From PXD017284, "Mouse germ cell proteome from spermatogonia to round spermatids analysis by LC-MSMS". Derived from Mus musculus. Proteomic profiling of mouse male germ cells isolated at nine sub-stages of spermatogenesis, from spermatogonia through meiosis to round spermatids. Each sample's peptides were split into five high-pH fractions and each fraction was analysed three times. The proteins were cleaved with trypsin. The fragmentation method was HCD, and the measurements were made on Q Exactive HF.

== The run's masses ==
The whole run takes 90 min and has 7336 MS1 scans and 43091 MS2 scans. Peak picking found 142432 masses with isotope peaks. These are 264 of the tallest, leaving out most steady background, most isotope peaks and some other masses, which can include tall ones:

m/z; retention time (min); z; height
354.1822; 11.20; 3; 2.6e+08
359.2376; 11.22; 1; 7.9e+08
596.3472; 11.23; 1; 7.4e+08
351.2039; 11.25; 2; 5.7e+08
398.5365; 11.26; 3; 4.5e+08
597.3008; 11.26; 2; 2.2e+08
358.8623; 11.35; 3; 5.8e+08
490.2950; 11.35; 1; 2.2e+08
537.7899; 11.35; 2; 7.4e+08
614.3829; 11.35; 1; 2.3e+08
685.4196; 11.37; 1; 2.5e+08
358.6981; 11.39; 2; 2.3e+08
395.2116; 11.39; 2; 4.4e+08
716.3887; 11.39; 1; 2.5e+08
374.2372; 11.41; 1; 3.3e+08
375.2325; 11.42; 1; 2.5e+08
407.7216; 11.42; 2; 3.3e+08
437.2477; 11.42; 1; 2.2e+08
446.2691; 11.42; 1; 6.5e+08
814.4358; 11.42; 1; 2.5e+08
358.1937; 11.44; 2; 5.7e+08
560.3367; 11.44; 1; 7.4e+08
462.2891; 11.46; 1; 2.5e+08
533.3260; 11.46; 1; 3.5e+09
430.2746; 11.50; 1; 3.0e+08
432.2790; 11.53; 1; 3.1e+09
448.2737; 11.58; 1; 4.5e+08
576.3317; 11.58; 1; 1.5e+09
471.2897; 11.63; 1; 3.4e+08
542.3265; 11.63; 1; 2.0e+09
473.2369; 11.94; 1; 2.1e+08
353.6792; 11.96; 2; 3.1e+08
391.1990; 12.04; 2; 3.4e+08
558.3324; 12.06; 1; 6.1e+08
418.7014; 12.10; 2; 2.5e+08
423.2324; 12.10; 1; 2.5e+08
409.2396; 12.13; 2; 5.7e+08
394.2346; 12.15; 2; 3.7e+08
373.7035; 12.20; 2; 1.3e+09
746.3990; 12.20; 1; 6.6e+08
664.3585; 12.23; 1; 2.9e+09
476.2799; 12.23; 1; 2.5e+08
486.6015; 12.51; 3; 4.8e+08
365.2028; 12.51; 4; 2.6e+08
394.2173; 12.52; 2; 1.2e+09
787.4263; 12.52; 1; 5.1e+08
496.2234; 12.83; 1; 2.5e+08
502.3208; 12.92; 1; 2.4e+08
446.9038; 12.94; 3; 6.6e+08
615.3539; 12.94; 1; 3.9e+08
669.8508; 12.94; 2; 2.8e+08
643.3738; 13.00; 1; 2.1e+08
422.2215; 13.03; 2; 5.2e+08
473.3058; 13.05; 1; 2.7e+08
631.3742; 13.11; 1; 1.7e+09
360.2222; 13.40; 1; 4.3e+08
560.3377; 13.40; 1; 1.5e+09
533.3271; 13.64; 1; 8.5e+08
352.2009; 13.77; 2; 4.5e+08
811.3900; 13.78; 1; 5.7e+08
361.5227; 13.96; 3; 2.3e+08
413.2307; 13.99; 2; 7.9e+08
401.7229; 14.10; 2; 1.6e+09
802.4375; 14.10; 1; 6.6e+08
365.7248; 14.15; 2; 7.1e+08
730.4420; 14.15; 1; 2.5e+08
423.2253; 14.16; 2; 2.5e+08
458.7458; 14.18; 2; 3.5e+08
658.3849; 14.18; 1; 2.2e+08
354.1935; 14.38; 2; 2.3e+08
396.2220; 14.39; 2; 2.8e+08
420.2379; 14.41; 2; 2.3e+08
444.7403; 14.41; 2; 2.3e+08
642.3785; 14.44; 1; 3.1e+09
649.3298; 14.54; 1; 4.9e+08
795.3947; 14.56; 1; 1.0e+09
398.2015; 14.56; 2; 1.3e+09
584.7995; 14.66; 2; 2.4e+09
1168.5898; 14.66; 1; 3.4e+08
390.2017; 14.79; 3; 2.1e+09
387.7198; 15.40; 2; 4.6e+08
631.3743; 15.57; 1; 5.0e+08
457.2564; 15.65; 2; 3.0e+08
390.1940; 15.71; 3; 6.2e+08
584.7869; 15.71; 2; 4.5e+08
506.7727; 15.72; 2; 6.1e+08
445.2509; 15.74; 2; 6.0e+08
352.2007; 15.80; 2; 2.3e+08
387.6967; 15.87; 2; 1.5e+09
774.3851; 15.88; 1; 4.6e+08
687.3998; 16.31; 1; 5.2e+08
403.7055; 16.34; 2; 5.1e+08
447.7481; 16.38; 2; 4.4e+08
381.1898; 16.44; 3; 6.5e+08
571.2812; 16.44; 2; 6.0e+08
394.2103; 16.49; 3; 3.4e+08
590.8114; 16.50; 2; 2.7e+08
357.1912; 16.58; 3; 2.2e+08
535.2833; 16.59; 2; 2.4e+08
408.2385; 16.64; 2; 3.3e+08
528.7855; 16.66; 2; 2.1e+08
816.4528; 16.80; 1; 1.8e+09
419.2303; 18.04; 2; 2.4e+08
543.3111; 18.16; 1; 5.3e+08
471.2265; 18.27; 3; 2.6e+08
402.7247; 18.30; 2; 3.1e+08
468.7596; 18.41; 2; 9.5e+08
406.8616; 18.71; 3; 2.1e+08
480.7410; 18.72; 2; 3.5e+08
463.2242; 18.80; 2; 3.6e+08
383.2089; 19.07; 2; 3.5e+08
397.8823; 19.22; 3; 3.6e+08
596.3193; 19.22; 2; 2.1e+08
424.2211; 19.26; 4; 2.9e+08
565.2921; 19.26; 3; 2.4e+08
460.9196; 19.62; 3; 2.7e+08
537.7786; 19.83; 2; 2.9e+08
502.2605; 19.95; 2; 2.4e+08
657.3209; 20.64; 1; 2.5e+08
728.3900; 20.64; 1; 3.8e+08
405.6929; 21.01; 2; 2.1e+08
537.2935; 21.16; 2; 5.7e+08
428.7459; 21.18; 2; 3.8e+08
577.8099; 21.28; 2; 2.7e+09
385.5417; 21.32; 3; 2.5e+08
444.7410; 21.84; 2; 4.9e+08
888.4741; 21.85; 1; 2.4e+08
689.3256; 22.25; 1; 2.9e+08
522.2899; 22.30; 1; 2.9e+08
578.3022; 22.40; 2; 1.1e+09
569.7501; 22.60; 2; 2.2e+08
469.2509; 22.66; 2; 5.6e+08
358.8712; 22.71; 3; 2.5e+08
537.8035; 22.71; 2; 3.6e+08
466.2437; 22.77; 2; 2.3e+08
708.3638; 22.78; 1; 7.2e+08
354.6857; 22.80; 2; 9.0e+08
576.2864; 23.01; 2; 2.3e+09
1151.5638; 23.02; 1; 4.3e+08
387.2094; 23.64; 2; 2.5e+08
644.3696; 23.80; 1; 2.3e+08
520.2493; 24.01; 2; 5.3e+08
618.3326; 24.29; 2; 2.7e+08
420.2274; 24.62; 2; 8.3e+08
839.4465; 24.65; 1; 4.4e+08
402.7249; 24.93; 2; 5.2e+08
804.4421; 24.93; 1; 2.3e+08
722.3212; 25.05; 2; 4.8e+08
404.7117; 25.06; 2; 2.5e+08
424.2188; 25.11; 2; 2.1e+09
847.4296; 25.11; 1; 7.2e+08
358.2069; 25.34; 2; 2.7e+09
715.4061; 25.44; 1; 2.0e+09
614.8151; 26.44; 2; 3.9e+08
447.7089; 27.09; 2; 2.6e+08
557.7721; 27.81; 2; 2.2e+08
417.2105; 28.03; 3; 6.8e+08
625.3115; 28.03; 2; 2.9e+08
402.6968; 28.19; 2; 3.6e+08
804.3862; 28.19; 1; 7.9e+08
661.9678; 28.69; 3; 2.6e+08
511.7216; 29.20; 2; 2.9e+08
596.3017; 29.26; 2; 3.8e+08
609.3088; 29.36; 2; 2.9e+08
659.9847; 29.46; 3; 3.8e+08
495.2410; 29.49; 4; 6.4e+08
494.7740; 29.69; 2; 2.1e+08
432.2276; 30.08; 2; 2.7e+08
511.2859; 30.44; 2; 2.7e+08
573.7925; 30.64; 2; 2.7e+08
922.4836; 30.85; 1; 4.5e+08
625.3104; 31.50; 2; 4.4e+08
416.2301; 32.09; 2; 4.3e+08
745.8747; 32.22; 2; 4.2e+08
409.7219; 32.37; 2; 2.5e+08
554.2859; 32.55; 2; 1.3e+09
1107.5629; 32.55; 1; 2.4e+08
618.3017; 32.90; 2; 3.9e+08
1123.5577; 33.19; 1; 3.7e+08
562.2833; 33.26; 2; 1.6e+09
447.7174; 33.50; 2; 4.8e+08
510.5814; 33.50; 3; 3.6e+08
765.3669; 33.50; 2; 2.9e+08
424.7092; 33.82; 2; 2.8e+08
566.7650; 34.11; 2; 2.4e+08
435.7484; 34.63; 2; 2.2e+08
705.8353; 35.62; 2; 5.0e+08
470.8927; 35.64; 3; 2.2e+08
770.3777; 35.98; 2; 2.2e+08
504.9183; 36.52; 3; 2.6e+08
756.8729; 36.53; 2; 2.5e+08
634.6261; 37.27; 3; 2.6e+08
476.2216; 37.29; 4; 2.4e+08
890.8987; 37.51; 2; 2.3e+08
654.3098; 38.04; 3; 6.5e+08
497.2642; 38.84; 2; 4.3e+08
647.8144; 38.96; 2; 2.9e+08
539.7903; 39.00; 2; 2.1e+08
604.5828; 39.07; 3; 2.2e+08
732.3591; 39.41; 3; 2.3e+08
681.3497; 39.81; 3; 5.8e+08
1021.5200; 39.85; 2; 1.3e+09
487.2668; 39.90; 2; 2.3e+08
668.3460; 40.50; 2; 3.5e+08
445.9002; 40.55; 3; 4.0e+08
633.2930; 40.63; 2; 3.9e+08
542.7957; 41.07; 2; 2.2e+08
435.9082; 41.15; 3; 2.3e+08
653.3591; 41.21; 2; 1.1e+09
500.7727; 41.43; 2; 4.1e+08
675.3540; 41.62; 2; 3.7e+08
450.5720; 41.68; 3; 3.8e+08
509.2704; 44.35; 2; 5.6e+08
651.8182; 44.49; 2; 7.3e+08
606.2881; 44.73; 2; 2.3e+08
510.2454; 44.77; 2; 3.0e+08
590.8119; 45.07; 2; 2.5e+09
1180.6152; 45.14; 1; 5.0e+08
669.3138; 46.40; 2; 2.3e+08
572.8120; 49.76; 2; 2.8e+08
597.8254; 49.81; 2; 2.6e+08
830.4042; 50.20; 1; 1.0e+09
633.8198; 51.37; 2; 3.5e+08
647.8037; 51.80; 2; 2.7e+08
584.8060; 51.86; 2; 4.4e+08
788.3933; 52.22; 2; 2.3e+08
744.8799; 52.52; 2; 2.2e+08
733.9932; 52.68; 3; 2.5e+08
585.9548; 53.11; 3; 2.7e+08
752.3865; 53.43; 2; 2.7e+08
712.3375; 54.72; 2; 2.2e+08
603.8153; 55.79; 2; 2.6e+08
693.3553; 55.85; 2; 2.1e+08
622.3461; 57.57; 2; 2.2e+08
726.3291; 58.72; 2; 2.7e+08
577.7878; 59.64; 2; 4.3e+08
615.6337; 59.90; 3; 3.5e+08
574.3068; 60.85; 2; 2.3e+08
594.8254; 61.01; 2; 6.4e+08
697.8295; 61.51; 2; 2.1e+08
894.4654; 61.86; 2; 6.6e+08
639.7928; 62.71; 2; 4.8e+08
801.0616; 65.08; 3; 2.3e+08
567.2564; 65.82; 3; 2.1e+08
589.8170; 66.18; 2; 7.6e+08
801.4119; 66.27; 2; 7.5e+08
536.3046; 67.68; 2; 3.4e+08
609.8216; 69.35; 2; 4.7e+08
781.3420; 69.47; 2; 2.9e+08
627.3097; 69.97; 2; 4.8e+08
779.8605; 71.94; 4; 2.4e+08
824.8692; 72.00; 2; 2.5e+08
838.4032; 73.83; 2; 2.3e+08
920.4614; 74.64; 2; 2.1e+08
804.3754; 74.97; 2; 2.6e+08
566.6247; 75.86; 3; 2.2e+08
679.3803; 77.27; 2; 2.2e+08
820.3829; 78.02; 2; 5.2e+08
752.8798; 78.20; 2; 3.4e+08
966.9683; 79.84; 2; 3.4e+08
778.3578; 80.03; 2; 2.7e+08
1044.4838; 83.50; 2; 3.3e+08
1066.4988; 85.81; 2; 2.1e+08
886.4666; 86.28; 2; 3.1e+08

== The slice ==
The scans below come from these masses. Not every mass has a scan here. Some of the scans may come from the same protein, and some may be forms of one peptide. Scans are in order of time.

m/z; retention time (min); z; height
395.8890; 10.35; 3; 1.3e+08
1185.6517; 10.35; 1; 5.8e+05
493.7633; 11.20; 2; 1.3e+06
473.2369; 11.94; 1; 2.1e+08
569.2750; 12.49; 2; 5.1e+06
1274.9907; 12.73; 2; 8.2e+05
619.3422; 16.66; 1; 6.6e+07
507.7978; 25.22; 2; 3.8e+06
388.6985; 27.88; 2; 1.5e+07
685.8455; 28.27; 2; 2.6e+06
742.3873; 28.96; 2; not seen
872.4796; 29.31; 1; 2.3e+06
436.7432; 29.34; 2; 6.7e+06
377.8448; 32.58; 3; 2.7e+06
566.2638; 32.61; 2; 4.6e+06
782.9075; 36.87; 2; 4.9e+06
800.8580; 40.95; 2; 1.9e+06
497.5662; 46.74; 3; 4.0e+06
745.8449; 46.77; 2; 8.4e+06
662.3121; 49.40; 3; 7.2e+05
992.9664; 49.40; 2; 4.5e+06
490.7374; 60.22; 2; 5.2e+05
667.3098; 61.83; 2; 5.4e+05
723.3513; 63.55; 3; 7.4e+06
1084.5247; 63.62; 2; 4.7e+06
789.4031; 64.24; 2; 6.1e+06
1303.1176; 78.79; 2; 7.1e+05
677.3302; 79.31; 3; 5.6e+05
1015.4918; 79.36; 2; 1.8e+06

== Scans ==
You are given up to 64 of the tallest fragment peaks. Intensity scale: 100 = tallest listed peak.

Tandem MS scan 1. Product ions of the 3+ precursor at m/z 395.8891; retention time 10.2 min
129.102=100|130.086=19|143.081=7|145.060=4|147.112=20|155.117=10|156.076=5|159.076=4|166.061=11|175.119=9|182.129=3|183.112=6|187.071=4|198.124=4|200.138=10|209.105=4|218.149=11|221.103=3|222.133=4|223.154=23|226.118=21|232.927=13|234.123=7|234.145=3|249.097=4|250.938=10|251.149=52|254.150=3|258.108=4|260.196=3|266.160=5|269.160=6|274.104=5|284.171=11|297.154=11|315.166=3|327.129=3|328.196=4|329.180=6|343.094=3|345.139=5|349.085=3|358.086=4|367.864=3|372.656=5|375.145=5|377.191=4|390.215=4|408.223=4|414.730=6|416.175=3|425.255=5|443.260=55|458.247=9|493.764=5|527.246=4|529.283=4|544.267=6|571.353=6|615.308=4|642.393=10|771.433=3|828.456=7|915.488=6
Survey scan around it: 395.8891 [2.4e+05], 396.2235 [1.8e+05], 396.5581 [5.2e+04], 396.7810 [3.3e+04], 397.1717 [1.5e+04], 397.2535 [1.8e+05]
Likeliest peptide: KAASGEAKPQAK (prob. 0.99)
Source protein: Histone H1.2 (H1-2, P15864)
Explained peaks:
y1-H2O	129.102
y4	443.260
y1	147.112
y1-NH3	130.086
int. PQA	297.154
y2	218.149
b2	200.138
y6	642.393
y9^2+	458.247
y8	828.456
b2-NH3	183.112
y9	915.488
y5	571.353
y3-NH3	329.180
b6	544.267
y8^2+	414.730
int. ASGE	345.139
int. SGE	274.104
y10^2+	493.764
b6-NH3	527.246
y4^2+	222.133
y3-H2O	328.196
b7	615.308
y11^2+	529.283
precursor-NH3^3+	390.215
int. GEA	258.108
b3-NH3	254.150
y7	771.433
b2-H2O	182.129

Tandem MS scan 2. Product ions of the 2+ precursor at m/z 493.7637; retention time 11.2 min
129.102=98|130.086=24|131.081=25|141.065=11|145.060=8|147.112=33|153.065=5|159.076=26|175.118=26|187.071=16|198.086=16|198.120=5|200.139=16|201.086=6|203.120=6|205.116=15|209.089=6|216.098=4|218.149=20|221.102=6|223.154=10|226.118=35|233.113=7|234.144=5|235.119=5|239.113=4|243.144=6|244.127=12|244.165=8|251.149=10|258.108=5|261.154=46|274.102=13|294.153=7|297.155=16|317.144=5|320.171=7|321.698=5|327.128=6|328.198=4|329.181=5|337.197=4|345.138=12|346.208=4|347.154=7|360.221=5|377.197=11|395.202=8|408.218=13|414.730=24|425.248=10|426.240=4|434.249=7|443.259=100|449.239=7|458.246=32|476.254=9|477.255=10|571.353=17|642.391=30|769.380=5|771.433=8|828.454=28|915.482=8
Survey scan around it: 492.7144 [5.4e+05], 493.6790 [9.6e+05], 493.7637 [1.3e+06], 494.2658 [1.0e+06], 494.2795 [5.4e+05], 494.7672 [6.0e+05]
Compared with scan 1, this peptide measures about 199.13 Da lighter. Recurring here: scan 1's y4, y5, y6, y7, y8, y8^2+, y9 and y9^2+. Moved by the same mass: scan 1's b6 to 345.138 (b4 here).
Likeliest peptide: ASGEAKPQAK (prob. 0.99)
Source protein: Histone H1.2 (H1-2, P15864)
Explained peaks:
y4	443.259
y1-H2O	129.102
int. PQ	226.118
y1	147.112
y9^2+	458.246
y6	642.391
y8	828.454
b2	159.076
a2	131.081
y1-NH3	130.086
y8^2+	414.730
y2	218.149
y5	571.353
b3-H2O	198.086
y2-H2O	200.139
int. PQA	297.155
int. GE	187.071
int. SGE	274.102
b4	345.138
b2-H2O	141.065
y4-H2O	425.248
int. SG	145.060
y7	771.433
y9	915.482
y9-H2O^2+	449.239
int. EA	201.086
b4-H2O	327.128
int. GEA	258.108
a4	317.144
b8	769.380
y6^2+	321.698
y3-NH3	329.181
y3	346.208
b3	216.098
y3-H2O	328.198

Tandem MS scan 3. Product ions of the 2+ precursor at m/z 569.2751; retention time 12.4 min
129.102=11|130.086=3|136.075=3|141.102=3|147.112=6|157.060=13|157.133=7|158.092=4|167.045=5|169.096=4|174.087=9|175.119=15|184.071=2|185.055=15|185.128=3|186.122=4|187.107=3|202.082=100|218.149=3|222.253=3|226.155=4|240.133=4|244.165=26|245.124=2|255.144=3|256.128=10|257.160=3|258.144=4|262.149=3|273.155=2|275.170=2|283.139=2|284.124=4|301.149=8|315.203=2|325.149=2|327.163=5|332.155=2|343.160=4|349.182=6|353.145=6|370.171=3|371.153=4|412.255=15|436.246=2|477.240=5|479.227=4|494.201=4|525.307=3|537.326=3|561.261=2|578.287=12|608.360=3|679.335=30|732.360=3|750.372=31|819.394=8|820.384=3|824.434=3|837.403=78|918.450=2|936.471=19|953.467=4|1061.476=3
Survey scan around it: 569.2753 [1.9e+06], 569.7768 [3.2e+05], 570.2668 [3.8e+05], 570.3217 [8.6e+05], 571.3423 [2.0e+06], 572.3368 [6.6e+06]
Likeliest peptide: SNVSATTQSSR (prob. 0.99)
Source protein: Serine-protein kinase ATM (Atm, Q62388)
Explained peaks:
b2	202.082
y8	837.403
y7	750.372
y6	679.335
y9	936.471
y1	175.119
b2-NH3	185.055
y5	578.287
a2	174.087
b3	301.149
y8-H2O	819.394
y3	349.182
y4	477.240
int. VS-H2O	169.096
b4-NH3	371.153
int. VSA	258.144
int. VSA-H2O	240.133
b3-NH3	284.124
y1-NH3	158.092
int. VS	187.107
y7-H2O	732.360
b4-H2O	370.171
y8-NH3	820.384
y2	262.149
y5-NH3	561.261
b3-H2O	283.139
y3-NH3	332.155
b2-H2O	184.071
a3	273.155
y2-NH3	245.124

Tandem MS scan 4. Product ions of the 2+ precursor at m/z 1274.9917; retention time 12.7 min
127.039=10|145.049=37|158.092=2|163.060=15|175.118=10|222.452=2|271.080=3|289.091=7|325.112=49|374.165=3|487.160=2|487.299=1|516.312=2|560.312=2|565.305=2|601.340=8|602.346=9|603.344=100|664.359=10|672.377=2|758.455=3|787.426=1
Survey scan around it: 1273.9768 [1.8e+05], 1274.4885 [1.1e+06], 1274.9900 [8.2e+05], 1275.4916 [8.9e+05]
Likeliest peptide: none found

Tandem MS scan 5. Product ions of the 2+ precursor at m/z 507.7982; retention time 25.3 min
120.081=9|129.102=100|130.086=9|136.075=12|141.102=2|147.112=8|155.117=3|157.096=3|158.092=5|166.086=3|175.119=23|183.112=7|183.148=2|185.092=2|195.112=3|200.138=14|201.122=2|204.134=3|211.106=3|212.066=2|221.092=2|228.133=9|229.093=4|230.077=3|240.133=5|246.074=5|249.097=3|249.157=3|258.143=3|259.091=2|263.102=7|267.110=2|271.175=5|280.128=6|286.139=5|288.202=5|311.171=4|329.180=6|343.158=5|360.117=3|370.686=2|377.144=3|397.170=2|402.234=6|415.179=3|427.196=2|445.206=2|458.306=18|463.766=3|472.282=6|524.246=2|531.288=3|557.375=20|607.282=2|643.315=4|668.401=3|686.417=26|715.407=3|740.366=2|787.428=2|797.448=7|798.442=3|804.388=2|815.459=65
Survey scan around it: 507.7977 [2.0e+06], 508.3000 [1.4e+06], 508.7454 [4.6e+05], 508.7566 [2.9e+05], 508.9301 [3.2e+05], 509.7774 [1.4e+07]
Likeliest peptide: AKEEVGLLR (prob. 0.99)
Source protein: Serine-protein kinase ATM (Atm, Q62388)
Explained peaks:
int. VG-CO	129.102
y7	815.459
y6	686.417
y1	175.119
y5	557.375
y4	458.306
b2	200.138
y7-H2O	797.448
b2-NH3	183.112
y8^2+	472.282
b3	329.180
int. KE-H2O	240.133
y2-NH3	271.175
int. EVG	286.139
y1-NH3	158.092
y2	288.202
b3-H2O	311.171
y8-NH3^2+	463.766
int. EEVG	415.179
int. VG	157.096
int. KE	258.143
y6-H2O	668.401
int. EE	259.091

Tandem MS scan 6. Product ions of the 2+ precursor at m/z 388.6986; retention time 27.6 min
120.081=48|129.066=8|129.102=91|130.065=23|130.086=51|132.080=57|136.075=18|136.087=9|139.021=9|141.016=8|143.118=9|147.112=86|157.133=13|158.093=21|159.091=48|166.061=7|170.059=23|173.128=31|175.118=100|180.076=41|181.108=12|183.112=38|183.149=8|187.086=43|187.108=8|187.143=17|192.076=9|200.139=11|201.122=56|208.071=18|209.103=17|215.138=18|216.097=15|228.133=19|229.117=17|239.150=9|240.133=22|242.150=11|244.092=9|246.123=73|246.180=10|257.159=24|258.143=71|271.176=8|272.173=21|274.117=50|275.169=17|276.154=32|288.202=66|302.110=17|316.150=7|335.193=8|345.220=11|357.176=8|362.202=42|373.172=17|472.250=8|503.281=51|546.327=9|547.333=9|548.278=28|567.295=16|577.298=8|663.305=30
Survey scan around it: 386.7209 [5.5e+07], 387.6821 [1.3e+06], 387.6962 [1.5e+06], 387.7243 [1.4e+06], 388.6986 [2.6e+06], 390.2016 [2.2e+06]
Likeliest peptide: LDSGTQR (prob. 0.65)
Source protein: Proto-oncogene tyrosine-protein kinase ROS (Ros1, Q78DX7), if the peptide is right
Explained peaks:
y1	175.118
a2	201.122
y6	663.305
y5	548.278
y1-NH3	158.093
b4	373.172
b2	229.117
b3	316.150

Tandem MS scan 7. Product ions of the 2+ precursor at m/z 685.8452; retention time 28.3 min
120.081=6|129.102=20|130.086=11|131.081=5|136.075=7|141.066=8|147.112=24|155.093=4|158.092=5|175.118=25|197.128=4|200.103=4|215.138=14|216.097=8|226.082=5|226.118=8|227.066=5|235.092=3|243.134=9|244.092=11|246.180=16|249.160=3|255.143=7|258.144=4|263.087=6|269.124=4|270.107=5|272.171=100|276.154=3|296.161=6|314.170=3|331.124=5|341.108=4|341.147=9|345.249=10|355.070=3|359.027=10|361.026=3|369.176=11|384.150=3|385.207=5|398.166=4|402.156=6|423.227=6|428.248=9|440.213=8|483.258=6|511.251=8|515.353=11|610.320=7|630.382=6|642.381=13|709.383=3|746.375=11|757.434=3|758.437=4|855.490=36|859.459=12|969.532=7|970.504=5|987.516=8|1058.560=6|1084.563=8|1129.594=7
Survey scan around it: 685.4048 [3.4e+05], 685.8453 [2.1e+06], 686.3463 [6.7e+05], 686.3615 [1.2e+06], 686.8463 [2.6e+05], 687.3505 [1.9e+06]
Likeliest peptide: ASQDNPQDGIVVK (prob. 0.99)
Source protein: Serine-protein kinase ATM (Atm, Q62388)
Explained peaks:
y8	855.490
y1	147.112
y1-H2O	129.102
y2	246.180
y1-NH3	130.086
y5	515.353
y3	345.249
y8^2+	428.248
int. PQD	341.147
y10	1084.563
int. PQDGI	511.251
b2-H2O	141.066
int. PQDGIV	610.320
y9	969.532
y6	630.382
b4	402.156
int. DGIV	385.207
b3-NH3	270.107
int. SQD	331.124
a2	131.081
b3-H2O	269.124
y7	758.437
int. PQDG	398.166
b4-H2O	384.150

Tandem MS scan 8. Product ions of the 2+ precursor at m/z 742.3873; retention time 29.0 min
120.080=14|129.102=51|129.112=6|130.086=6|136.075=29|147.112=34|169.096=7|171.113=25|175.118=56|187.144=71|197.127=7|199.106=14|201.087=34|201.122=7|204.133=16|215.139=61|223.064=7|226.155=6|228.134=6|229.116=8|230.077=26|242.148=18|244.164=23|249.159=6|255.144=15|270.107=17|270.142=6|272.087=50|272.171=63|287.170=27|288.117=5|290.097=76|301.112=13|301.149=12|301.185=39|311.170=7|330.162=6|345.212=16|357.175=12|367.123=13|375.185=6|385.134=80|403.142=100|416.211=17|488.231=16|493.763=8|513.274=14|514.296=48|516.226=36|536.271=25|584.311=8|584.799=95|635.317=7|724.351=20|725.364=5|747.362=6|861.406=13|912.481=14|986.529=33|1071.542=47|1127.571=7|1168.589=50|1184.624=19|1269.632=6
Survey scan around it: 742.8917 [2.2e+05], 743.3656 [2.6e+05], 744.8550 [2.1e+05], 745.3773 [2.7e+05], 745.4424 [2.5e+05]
Likeliest peptide: TLTPPLNKEEADR (prob. 0.90)
Source protein: U3 small nucleolar RNA-associated protein 14 homolog B (Utp14b, Q6EJB6)
Explained peaks:
y10^2+	584.799
a2	187.144
b2	215.139
y1	175.118
y10	1168.589
y9	1071.542
y9^2+	536.271
y7	861.406
y11^2+	635.317
b2-H2O	197.127
y11	1269.632
y6	747.362
imm(R)	129.112

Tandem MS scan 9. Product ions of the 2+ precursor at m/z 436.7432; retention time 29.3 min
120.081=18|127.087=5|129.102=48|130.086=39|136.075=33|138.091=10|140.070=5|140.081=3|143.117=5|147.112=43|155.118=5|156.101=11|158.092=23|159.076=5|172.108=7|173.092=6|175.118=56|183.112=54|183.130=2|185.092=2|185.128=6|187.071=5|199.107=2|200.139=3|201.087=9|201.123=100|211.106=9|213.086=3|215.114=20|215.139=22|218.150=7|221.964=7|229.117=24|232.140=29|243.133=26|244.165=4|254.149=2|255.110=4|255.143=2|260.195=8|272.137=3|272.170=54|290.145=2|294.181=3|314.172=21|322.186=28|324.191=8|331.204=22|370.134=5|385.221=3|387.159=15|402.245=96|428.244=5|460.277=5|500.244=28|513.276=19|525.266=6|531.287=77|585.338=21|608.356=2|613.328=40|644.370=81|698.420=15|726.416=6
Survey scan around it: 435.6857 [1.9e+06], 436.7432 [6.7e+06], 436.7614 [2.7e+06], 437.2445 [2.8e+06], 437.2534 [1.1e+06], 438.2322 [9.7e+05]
Likeliest peptide: EVLEAVGR (prob. 0.99)
Source protein: Serine-protein kinase ATM (Atm, Q62388)
Explained peaks:
a2	201.123
y4	402.245
y6	644.370
y5	531.287
y1	175.118
y2	232.140
int. LE	243.133
b2	229.117
y1-NH3	158.092
int. LE-CO	215.139
y3	331.204
y6-NH3^2+	314.172
y2-NH3	215.114
y5-H2O	513.276
int. EA	201.087
b2-H2O	211.106
b3-H2O	324.191
y7-NH3	726.416
int. EA-CO	173.092
y4-NH3	385.221

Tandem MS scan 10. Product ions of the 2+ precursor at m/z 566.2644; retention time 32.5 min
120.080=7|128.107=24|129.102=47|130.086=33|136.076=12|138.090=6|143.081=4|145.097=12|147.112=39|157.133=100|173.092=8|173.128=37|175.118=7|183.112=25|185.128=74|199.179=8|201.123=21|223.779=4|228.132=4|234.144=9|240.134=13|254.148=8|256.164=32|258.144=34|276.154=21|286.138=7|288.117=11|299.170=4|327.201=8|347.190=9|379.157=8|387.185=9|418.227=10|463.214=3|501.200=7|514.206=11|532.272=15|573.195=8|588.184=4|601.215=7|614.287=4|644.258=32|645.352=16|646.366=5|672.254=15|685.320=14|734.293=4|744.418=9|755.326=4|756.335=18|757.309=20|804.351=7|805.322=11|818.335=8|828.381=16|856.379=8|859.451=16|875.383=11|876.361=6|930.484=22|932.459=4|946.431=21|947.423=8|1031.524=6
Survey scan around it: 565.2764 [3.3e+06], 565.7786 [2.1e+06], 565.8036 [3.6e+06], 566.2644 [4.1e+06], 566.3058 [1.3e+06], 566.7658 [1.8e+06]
Likeliest peptide: ALAAAGYDVEK, carrying an aluminium ion in place of three protons (+23.958 Da) at an undetermined site (prob. 0.90)
Source protein: Histone H1.2 (H1-2, P15864) (or a close relative)
Explained peaks:
a2	157.133
b2	185.128
y1-H2O	129.102
y1	147.112
y2-H2O	258.144
y1-NH3	130.086
b3	256.164
y2	276.154
b8	757.309
a9	828.381
imm(Y)	136.076
y4	514.206
y7	805.322
b9	856.379
b4	327.201
y8	876.361
y6	734.293
int. AA	143.081

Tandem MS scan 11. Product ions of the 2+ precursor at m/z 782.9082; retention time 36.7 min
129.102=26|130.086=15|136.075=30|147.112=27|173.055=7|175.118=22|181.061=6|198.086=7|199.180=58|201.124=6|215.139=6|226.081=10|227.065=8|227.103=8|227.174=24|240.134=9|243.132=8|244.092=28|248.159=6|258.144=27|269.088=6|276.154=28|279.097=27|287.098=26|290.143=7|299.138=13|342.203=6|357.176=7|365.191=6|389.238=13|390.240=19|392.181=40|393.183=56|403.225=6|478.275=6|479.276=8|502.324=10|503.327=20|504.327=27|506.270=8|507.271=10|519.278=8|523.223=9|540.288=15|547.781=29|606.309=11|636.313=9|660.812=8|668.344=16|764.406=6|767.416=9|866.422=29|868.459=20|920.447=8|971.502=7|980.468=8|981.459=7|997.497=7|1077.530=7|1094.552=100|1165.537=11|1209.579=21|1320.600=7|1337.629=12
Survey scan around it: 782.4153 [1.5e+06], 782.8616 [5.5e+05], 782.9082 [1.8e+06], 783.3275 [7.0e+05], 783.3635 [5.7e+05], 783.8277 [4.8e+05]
Likeliest peptide: LIQDPETVQHLDR as its M+1 isotope (prob. 0.99)
Source protein: Serine-protein kinase ATM (Atm, Q62388)
Explained peaks:
y9	1094.552
a2	199.180
y9^2+	547.781
b2	227.174
y1	175.118
y10	1209.579
y7	868.459
y5	668.344
y4	540.288
y11	1337.629
y6	767.416
y11-NH3^2+	660.812
y8-NH3	980.468
y9-NH3	1077.530
y11-NH3	1320.600
y2	290.143
int. IQD	357.176
y8	997.497
y3	403.225
int. VQHL	478.275
int. VQH	365.191

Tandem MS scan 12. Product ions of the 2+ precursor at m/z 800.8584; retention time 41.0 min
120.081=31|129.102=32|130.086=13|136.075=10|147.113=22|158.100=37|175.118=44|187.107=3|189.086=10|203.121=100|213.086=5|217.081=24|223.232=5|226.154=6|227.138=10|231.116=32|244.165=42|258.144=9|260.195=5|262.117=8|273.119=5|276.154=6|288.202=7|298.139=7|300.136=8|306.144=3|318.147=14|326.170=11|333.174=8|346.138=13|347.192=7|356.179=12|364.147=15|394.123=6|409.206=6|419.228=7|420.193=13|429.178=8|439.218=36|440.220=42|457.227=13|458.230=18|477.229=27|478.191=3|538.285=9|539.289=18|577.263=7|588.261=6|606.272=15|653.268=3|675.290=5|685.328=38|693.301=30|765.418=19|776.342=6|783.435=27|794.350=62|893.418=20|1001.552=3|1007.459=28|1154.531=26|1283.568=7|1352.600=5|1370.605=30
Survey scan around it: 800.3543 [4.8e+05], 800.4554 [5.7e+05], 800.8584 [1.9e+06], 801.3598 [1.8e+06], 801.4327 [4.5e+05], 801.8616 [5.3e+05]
Likeliest peptide: MVSEFNVTSEGSGEK (prob. 0.99)
Source protein: U3 small nucleolar RNA-associated protein 14 homolog B (Utp14b, Q6EJB6)
Explained peaks:
a2	203.121
y8	794.350
b2	231.116
y1-H2O	129.102
imm(F)	120.081
y13	1370.605
y7	693.301
y10	1007.459
y5	477.229
y11	1154.531
int. SE	217.081
y1	147.113
y9	893.418
int. SEF	364.147
y6	606.272
b3	318.147
int. SEF-H2O	346.138
y1-NH3	130.086
int. TS	189.086
y2-H2O	258.144
y3	333.174
int. FN	262.117
b4-H2O	429.178
b3-H2O	300.136
y12	1283.568
y8-H2O	776.342
y6-H2O	588.261
y2	276.154
y13-H2O	1352.600
y7-H2O	675.290
int. VS	187.107
int. SEFN	478.191

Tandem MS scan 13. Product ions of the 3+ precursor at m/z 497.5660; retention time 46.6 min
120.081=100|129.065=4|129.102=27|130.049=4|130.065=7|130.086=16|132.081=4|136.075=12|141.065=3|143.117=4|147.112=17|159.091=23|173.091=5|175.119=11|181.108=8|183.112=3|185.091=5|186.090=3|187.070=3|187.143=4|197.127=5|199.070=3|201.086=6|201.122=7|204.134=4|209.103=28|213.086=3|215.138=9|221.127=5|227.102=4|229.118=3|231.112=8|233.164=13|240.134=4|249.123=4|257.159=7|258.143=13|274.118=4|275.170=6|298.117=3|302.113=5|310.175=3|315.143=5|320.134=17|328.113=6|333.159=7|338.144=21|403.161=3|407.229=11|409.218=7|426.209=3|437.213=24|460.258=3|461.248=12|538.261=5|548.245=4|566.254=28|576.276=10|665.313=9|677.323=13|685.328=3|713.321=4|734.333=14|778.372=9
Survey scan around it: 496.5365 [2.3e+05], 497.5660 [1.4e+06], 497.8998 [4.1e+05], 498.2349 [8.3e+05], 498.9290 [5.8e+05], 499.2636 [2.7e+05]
Likeliest peptide: HAEVEFTTDWQK (prob. 0.99)
Source protein: CCA tRNA nucleotidyltransferase 1, mitochondrial (Trnt1, Q8K1J6)
Explained peaks:
imm(F)	120.081
b2	209.103
b5	566.254
y1-H2O	129.102
b4	437.213
imm(W)	159.091
b3	338.144
y1	147.112
b3-H2O	320.134
y1-NH3	130.086
y5	677.323
y2-NH3	258.143
y3	461.248
y4	576.276
y6	778.372
int. FT-H2O	231.112
a2	181.108
y2-H2O	257.159
a4	409.218
int. EV-CO	201.122
int. AE	201.086
y2	275.170
int. WQ	315.143
a5	538.261
int. FT-CO	221.127
int. AE-CO	173.091
int. DW	302.113
b6	713.321
int. DW-CO	274.118
b5-H2O	548.245
int. FT	249.123
int. EV	229.118
int. TDW	403.161
a6	685.328

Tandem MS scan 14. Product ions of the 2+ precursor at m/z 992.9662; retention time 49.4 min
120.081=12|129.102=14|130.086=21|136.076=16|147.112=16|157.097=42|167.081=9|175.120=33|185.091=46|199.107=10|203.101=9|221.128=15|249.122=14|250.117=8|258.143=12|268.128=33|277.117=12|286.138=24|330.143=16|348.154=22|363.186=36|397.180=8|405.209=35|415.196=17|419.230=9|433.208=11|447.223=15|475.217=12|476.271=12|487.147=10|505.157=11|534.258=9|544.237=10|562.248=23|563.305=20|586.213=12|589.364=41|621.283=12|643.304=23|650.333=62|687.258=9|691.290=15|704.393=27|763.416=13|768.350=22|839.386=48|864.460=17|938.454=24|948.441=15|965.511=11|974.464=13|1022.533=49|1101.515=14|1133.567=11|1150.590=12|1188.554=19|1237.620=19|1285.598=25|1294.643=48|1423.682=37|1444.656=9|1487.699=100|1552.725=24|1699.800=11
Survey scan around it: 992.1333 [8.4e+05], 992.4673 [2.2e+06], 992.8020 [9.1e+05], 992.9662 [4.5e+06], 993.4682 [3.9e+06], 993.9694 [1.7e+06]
Likeliest peptide: SPTFEEGSQGTTISSLSEK (prob. 0.99)
Source protein: Serine-protein kinase ATM (Atm, Q62388)
Explained peaks:
y6	650.333
y10	1022.533
y13	1294.643
b2	185.091
a2	157.097
y14	1423.682
y3	363.186
a4	405.209
b3-H2O	268.128
y15	1552.725
b3	286.138
b5	562.248
y15-NH3^2+	768.350
y1-NH3	130.086
y5	563.305
y12	1237.620
y8	864.460
b4-H2O	415.196
y1	147.112
b6	691.290
int. TF-CO	221.128
y1-H2O	129.102
int. TF	249.122
y7	763.416
y4	476.271
a3	258.143
int. PTFE	475.217
y11	1150.590
int. FE	277.117
imm(F)	120.081
b4	433.208
y9	965.511
y11-NH3	1133.567
y16	1699.800
b5-H2O	544.237
int. PT	199.107
int. TT	203.101
a5	534.258
b2-H2O	167.081

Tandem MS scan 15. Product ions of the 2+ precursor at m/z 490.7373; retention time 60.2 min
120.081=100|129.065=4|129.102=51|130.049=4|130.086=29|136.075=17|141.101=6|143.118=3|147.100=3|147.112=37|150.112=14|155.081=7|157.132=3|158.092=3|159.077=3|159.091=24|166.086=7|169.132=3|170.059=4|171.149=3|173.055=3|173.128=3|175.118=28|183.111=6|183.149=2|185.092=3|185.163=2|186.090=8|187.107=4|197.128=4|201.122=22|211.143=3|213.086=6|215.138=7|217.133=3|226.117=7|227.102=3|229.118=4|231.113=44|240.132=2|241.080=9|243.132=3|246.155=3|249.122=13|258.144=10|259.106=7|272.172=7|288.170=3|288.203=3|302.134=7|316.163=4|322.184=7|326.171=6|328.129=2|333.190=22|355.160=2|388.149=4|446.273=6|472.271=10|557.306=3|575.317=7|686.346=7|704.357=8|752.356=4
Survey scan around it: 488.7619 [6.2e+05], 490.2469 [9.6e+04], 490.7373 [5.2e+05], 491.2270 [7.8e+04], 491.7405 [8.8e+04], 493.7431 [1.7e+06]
Likeliest peptide: EFEELWK (prob. 0.99)
Source protein: U3 small nucleolar RNA-associated protein 14 homolog B (Utp14b, Q6EJB6)
Explained peaks:
imm(F)	120.081
y1-H2O	129.102
y1	147.112
y1-NH3	130.086
imm(W)	159.091
y2	333.190
a2	249.122
y5	704.357
y4	575.317
b2-H2O	259.106
int. EL-CO	215.138
y5-H2O	686.346
y3	446.273
y2-NH3	316.163
b3-H2O	388.149
y4-H2O	557.306
int. EL	243.132

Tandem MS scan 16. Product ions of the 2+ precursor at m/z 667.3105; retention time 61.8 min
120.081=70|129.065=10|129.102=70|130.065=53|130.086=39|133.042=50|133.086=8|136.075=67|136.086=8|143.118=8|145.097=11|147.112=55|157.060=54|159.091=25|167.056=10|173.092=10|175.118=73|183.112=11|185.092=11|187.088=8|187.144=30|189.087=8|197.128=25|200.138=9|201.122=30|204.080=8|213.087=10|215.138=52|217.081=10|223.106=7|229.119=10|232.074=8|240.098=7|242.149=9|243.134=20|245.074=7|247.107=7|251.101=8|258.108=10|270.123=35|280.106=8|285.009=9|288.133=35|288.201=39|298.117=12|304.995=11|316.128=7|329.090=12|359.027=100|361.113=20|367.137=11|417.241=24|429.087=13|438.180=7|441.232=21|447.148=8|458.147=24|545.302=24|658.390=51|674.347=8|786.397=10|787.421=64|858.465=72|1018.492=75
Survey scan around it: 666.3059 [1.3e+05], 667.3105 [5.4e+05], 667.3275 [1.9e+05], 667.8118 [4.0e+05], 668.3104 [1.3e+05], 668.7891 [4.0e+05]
Likeliest peptide: EWC[+57.0215]AELQELR (prob. 0.99)
Source protein: Serine-protein kinase ATM (Atm, Q62388)
Explained peaks:
y8	1018.492
y1	175.118
y7	858.465
y6	787.421
y5	658.390
imm(C(cam))	133.042
y2	288.201
a2	288.133
imm(W)	159.091
y3	417.241
b3-H2O	458.147
y4	545.302
int. C[+57.0215]AE	361.113
b2-H2O	298.117
b2	316.128

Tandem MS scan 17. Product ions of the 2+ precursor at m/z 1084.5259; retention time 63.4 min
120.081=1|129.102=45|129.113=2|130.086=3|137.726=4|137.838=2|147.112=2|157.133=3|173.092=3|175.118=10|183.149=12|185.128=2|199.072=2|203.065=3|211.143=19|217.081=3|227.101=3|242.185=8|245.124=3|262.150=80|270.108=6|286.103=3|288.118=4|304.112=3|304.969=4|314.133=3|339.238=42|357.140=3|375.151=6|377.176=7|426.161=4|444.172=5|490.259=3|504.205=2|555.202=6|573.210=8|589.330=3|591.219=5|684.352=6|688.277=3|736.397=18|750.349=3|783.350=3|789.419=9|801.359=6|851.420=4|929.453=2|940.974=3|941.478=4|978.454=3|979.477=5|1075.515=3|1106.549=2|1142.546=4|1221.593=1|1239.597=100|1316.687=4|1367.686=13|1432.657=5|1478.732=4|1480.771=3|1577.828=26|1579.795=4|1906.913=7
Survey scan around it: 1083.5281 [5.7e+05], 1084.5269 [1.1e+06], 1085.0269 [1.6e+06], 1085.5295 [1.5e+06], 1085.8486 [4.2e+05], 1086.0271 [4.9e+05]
Likeliest peptide: ATDSSEPLKPYQDFVIDSR (prob. 0.99)
Source protein: CCA tRNA nucleotidyltransferase 1, mitochondrial (Trnt1, Q8K1J6)
Explained peaks:
y10	1239.597
y2	262.150
int. PLK	339.238
y13	1577.828
int. PL	211.143
y6	736.397
y11	1367.686
int. PL-CO	183.149
y1	175.118
y13^2+	789.419
int. LK	242.185
b6-H2O	573.210
b17	1906.913
y3	377.176
b3-H2O	270.108
y11^2+	684.352
b4	375.151
b8	801.359
b6	591.219
b13	1432.657
b5-H2O	444.172
y8	979.477
b3	288.118
y7	851.420
y16^2+ isotope	941.478
y9	1142.546
y4	490.259
b7	688.277
int. TDS-H2O	286.103
b4-H2O	357.140
y12	1480.771
precursor-H2O^2+	1075.515
y2-NH3	245.124
b2	173.092
b8-H2O	783.350
int. TDS	304.112
y16^2+	940.974
y5	589.330
int. SEP	314.133
int. TD	217.081
int. EP	227.101
int. DS	203.065
int. TD-H2O	199.072
b9	929.453
imm(R)	129.113
int. PYQD	504.205
y10-H2O	1221.593
imm(F)	120.081

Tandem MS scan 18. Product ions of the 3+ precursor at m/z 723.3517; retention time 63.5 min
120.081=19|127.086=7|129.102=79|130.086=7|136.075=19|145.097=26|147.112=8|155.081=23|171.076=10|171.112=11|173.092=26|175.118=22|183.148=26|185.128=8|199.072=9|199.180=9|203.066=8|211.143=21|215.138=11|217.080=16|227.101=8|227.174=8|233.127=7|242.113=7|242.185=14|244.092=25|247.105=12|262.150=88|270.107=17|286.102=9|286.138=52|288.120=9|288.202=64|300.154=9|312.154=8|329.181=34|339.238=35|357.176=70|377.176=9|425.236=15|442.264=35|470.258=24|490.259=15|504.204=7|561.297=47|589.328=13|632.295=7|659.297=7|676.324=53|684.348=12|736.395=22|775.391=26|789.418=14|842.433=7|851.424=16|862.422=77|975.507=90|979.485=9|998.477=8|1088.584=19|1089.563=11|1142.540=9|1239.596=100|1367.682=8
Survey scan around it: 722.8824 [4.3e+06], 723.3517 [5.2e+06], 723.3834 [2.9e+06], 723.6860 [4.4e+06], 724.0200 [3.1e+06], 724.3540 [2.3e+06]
Same neutral mass as scan 17, at another charge and at about the same time. Shared peaks include that scan's y6, y7, y8, y9, y10, y11, y11^2+ and y13^2+.
Likeliest peptide: ATDSSEPLKPYQDFVIDSR (prob. 0.99)
Source protein: CCA tRNA nucleotidyltransferase 1, mitochondrial (Trnt1, Q8K1J6)
Explained peaks:
y10	1239.596
y2	262.150
int. PLK	339.238
b2	173.092
a2	145.097
b2-H2O	155.081
y1	175.118
y6	736.395
imm(Y)	136.075
imm(F)	120.081
b3-H2O	270.107
y7	851.424
y4	490.259
y13^2+	789.418
y5	589.328
y11^2+	684.348
y9	1142.540
y8	979.485
y3	377.176
b3	288.120
y11	1367.682
y17^2+	998.477
int. PYQD	504.204

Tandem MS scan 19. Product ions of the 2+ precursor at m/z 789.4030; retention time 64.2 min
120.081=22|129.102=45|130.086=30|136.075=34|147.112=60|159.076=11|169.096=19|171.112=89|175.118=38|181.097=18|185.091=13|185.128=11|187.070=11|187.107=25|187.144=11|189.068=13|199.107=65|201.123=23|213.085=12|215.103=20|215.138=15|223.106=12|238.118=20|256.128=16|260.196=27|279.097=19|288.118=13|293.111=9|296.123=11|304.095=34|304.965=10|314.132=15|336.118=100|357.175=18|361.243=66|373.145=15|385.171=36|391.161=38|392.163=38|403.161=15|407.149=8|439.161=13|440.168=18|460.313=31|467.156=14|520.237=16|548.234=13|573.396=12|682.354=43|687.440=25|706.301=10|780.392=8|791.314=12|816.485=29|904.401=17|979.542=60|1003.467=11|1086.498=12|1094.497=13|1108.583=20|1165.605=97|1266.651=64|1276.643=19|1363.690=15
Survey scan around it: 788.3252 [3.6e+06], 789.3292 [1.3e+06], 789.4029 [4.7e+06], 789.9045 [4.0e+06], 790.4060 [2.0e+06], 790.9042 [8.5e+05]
Likeliest peptide: VDPTGEYENLVTIK (prob. 0.99)
Source protein: Serine-protein kinase ATM (Atm, Q62388)
Explained peaks:
y10	1165.605
y3	361.243
y11	1266.651
y1	147.112
y8	979.542
y1-H2O	129.102
y12^2+	682.354
int. PTGE	385.171
imm(Y)	136.075
y4	460.313
y1-NH3	130.086
y7	816.485
y2	260.196
a2	187.107
y6	687.440
int. PTG-H2O	238.118
y9	1108.583
b2	215.103
int. ENL	357.175
int. PTG	256.128
int. YENL	520.237
int. DPT	314.132
int. TGE	288.118
int. PTGEY	548.234
y5	573.396
int. DPT-H2O	296.123
precursor-H2O^2+	780.392

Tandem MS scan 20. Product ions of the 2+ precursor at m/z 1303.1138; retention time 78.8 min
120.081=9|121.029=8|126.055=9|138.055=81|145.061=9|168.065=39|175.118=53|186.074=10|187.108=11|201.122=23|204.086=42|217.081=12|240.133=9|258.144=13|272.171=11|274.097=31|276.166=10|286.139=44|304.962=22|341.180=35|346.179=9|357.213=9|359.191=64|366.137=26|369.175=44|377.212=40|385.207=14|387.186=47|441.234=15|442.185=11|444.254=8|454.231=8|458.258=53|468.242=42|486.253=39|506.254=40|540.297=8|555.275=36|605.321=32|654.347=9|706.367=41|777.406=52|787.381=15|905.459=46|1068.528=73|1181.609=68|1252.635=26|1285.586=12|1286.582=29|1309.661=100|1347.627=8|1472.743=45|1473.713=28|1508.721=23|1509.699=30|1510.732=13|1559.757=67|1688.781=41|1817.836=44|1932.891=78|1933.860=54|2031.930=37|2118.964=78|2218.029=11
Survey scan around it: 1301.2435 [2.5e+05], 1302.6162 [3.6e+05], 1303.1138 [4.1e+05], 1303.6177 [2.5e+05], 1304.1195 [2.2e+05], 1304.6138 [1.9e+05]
Likeliest peptide: TN[+0.9840]GLVSVDEESYGALYQATVETTR as its M+1 isotope (prob. 0.90)
Source protein: F-box only protein 30 (Fbxo30, Q8BJL1)
Explained peaks:
y12	1309.661
y17	1932.891
y19	2118.964
y9	1068.528
y10	1181.609
y14	1559.757
a4	359.191
y1	175.118
a5	458.258
y7	777.406
b4	387.186
y8	905.459
y13	1472.743
b4-H2O	369.175
int. N[+0.9840]GL	286.139
y16	1817.836
b5-H2O	468.242
y15	1688.781
y6	706.367
y4	506.254
y3	377.212
b5	486.253
y18	2031.930
b6-H2O	555.275
y5	605.321
b3	274.097
y11	1252.635
int. TV	201.122
b8	787.381
int. N[+0.9840]GLV	385.207
b2	217.081
int. VS	187.108
y20	2218.029
y2	276.166
b7-H2O	654.347
int. GLVS	357.213

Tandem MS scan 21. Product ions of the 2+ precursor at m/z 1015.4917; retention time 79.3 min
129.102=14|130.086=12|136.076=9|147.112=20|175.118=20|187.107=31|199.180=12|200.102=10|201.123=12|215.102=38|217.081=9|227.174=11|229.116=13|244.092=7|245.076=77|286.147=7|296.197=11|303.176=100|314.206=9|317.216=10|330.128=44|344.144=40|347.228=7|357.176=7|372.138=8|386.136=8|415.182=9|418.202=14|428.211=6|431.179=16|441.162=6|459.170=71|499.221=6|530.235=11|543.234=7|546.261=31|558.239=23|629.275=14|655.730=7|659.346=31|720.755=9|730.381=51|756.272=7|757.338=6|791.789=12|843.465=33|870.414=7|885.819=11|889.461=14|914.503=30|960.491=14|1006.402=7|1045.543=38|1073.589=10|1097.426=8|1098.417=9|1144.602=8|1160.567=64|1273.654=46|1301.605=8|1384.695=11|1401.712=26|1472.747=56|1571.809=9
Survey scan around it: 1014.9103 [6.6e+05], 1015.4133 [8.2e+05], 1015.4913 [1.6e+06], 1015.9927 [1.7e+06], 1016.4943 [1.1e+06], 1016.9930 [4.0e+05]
Likeliest peptide: DVDEVAQLDMALALQDQR (prob. 0.99)
Source protein: F-box only protein 30 (Fbxo30, Q8BJL1)
Explained peaks:
y2	303.176
int. DE	245.076
b4	459.170
y10	1160.567
y13	1472.747
y6	730.381
y11	1273.654
b3	330.128
int. VDE	344.144
y9	1045.543
b2	215.102
y7	843.465
a2	187.107
y4	546.261
y5	659.346
y8	914.503
y12	1401.712
b5	558.239
y1	175.118
a4	431.179
b6	629.275
y3	418.202
int. EV	229.116
int. EV-CO	201.123
y12-NH3	1384.695
int. AQ	200.102
int. DEVA	415.182
int. DE-CO	217.081
y14	1571.809
int. QLD	357.176
int. QD	244.092
b8	870.414
y2-NH3	286.147
b4-H2O	441.162
int. EVAQ	428.211
b7	757.338

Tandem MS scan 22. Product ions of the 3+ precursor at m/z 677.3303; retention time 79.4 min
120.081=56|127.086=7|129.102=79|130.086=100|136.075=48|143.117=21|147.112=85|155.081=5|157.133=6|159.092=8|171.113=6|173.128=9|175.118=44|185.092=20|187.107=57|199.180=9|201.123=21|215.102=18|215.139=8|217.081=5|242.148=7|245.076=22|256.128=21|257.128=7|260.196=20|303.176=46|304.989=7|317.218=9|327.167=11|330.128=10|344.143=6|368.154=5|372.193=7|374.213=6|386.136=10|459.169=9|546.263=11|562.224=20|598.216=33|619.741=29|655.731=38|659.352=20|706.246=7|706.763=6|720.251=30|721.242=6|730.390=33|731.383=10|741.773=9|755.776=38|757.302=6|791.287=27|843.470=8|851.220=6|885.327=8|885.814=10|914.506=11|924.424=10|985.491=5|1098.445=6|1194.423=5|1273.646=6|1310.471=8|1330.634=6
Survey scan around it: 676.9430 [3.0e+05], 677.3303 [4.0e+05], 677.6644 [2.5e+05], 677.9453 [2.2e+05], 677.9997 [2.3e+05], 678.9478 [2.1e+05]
Same neutral mass as scan 21, in a different charge state and at about the same time. Shared peaks include that scan's y1, y2, y4, y5, y6, y7, y8 and y11.
Likeliest peptide: DVDEVAQLDMALALQDQR (prob. 0.99)
Source protein: F-box only protein 30 (Fbxo30, Q8BJL1)
Explained peaks:
a2	187.107
y2	303.176
y1	175.118
y6	730.390
y5	659.352
b2	215.102
y4	546.263
y8	914.506
b3	330.128
b4	459.169
y7	843.470
y11	1273.646
int. VDE	344.143

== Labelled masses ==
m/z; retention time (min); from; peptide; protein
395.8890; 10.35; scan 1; KAASGEAKPQAK; H1-2
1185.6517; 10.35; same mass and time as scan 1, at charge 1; KAASGEAKPQAK; H1-2
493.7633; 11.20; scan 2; ASGEAKPQAK; H1-2
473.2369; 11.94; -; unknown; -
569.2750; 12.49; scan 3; SNVSATTQSSR; Atm
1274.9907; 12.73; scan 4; unknown; -
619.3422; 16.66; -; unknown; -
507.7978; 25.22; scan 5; AKEEVGLLR; Atm
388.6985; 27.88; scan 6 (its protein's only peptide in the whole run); LDSGTQR (uncertain); Ros1, if the peptide is right (rests on one peptide)
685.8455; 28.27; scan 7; ASQDNPQDGIVVK; Atm
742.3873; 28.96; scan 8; TLTPPLNKEEADR; Utp14b
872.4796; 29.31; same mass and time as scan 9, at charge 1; EVLEAVGR; Atm
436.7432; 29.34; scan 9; EVLEAVGR; Atm
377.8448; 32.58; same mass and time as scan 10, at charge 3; ALAAAGYDVEK + an aluminium ion in place of three protons (+23.958 Da) (site open); H1-2 (or a close relative)
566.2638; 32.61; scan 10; ALAAAGYDVEK plus an aluminium ion in place of three protons (+23.958 Da), site not determined; H1-2 (or a close relative)
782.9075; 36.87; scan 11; LIQDPETVQHLDR as its M+1 isotope; Atm
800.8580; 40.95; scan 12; MVSEFNVTSEGSGEK; Utp14b
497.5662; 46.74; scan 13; HAEVEFTTDWQK; Trnt1
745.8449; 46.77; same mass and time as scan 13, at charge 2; HAEVEFTTDWQK; Trnt1
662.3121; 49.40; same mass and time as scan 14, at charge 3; SPTFEEGSQGTTISSLSEK; Atm
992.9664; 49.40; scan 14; SPTFEEGSQGTTISSLSEK; Atm
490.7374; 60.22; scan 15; EFEELWK; Utp14b
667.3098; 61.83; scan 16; EWC[+57.0215]AELQELR; Atm
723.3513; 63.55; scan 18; ATDSSEPLKPYQDFVIDSR; Trnt1
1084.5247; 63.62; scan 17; ATDSSEPLKPYQDFVIDSR; Trnt1
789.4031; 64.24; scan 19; VDPTGEYENLVTIK; Atm
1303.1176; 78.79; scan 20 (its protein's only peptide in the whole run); TN[+0.9840]GLVSVDEESYGALYQATVETTR as its M+1 isotope; Fbxo30 (rests on one peptide)
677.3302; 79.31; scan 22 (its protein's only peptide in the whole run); DVDEVAQLDMALALQDQR; Fbxo30 (rests on one peptide)
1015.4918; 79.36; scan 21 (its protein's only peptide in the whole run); DVDEVAQLDMALALQDQR; Fbxo30 (rests on one peptide)

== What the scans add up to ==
- Scans 1, 2 and 10: 3 peptides of Histone H1.2 (H1-2, P15864). These scans cover residues 65-75 and 110-121 of its 212 residues. 1 of the peptides could also come from a close relative.
- Scans 3, 5, 7, 9, 11, 14, 16 and 19: 8 peptides of Serine-protein kinase ATM (Atm, Q62388). These scans cover residues 33-45, 80-90, 1640-1652, 1672-1679, 1980-1998, 2096-2105, 2430-2438 and 2681-2694 of its 3066 residues.
- Scans 8, 12 and 15: 3 peptides of U3 small nucleolar RNA-associated protein 14 homolog B (Utp14b, Q6EJB6). These scans cover residues 70-84, 114-126 and 266-272 of its 756 residues.
- Scans 13, 17 and 18: 2 peptides of CCA tRNA nucleotidyltransferase 1, mitochondrial (Trnt1, Q8K1J6). These scans cover residues 135-146 and 336-354 of its 434 residues.
- Scans 20, 21 and 22: 2 peptides of F-box only protein 30 (Fbxo30, Q8BJL1). These scans cover residues 114-131 and 169-192 of its 746 residues.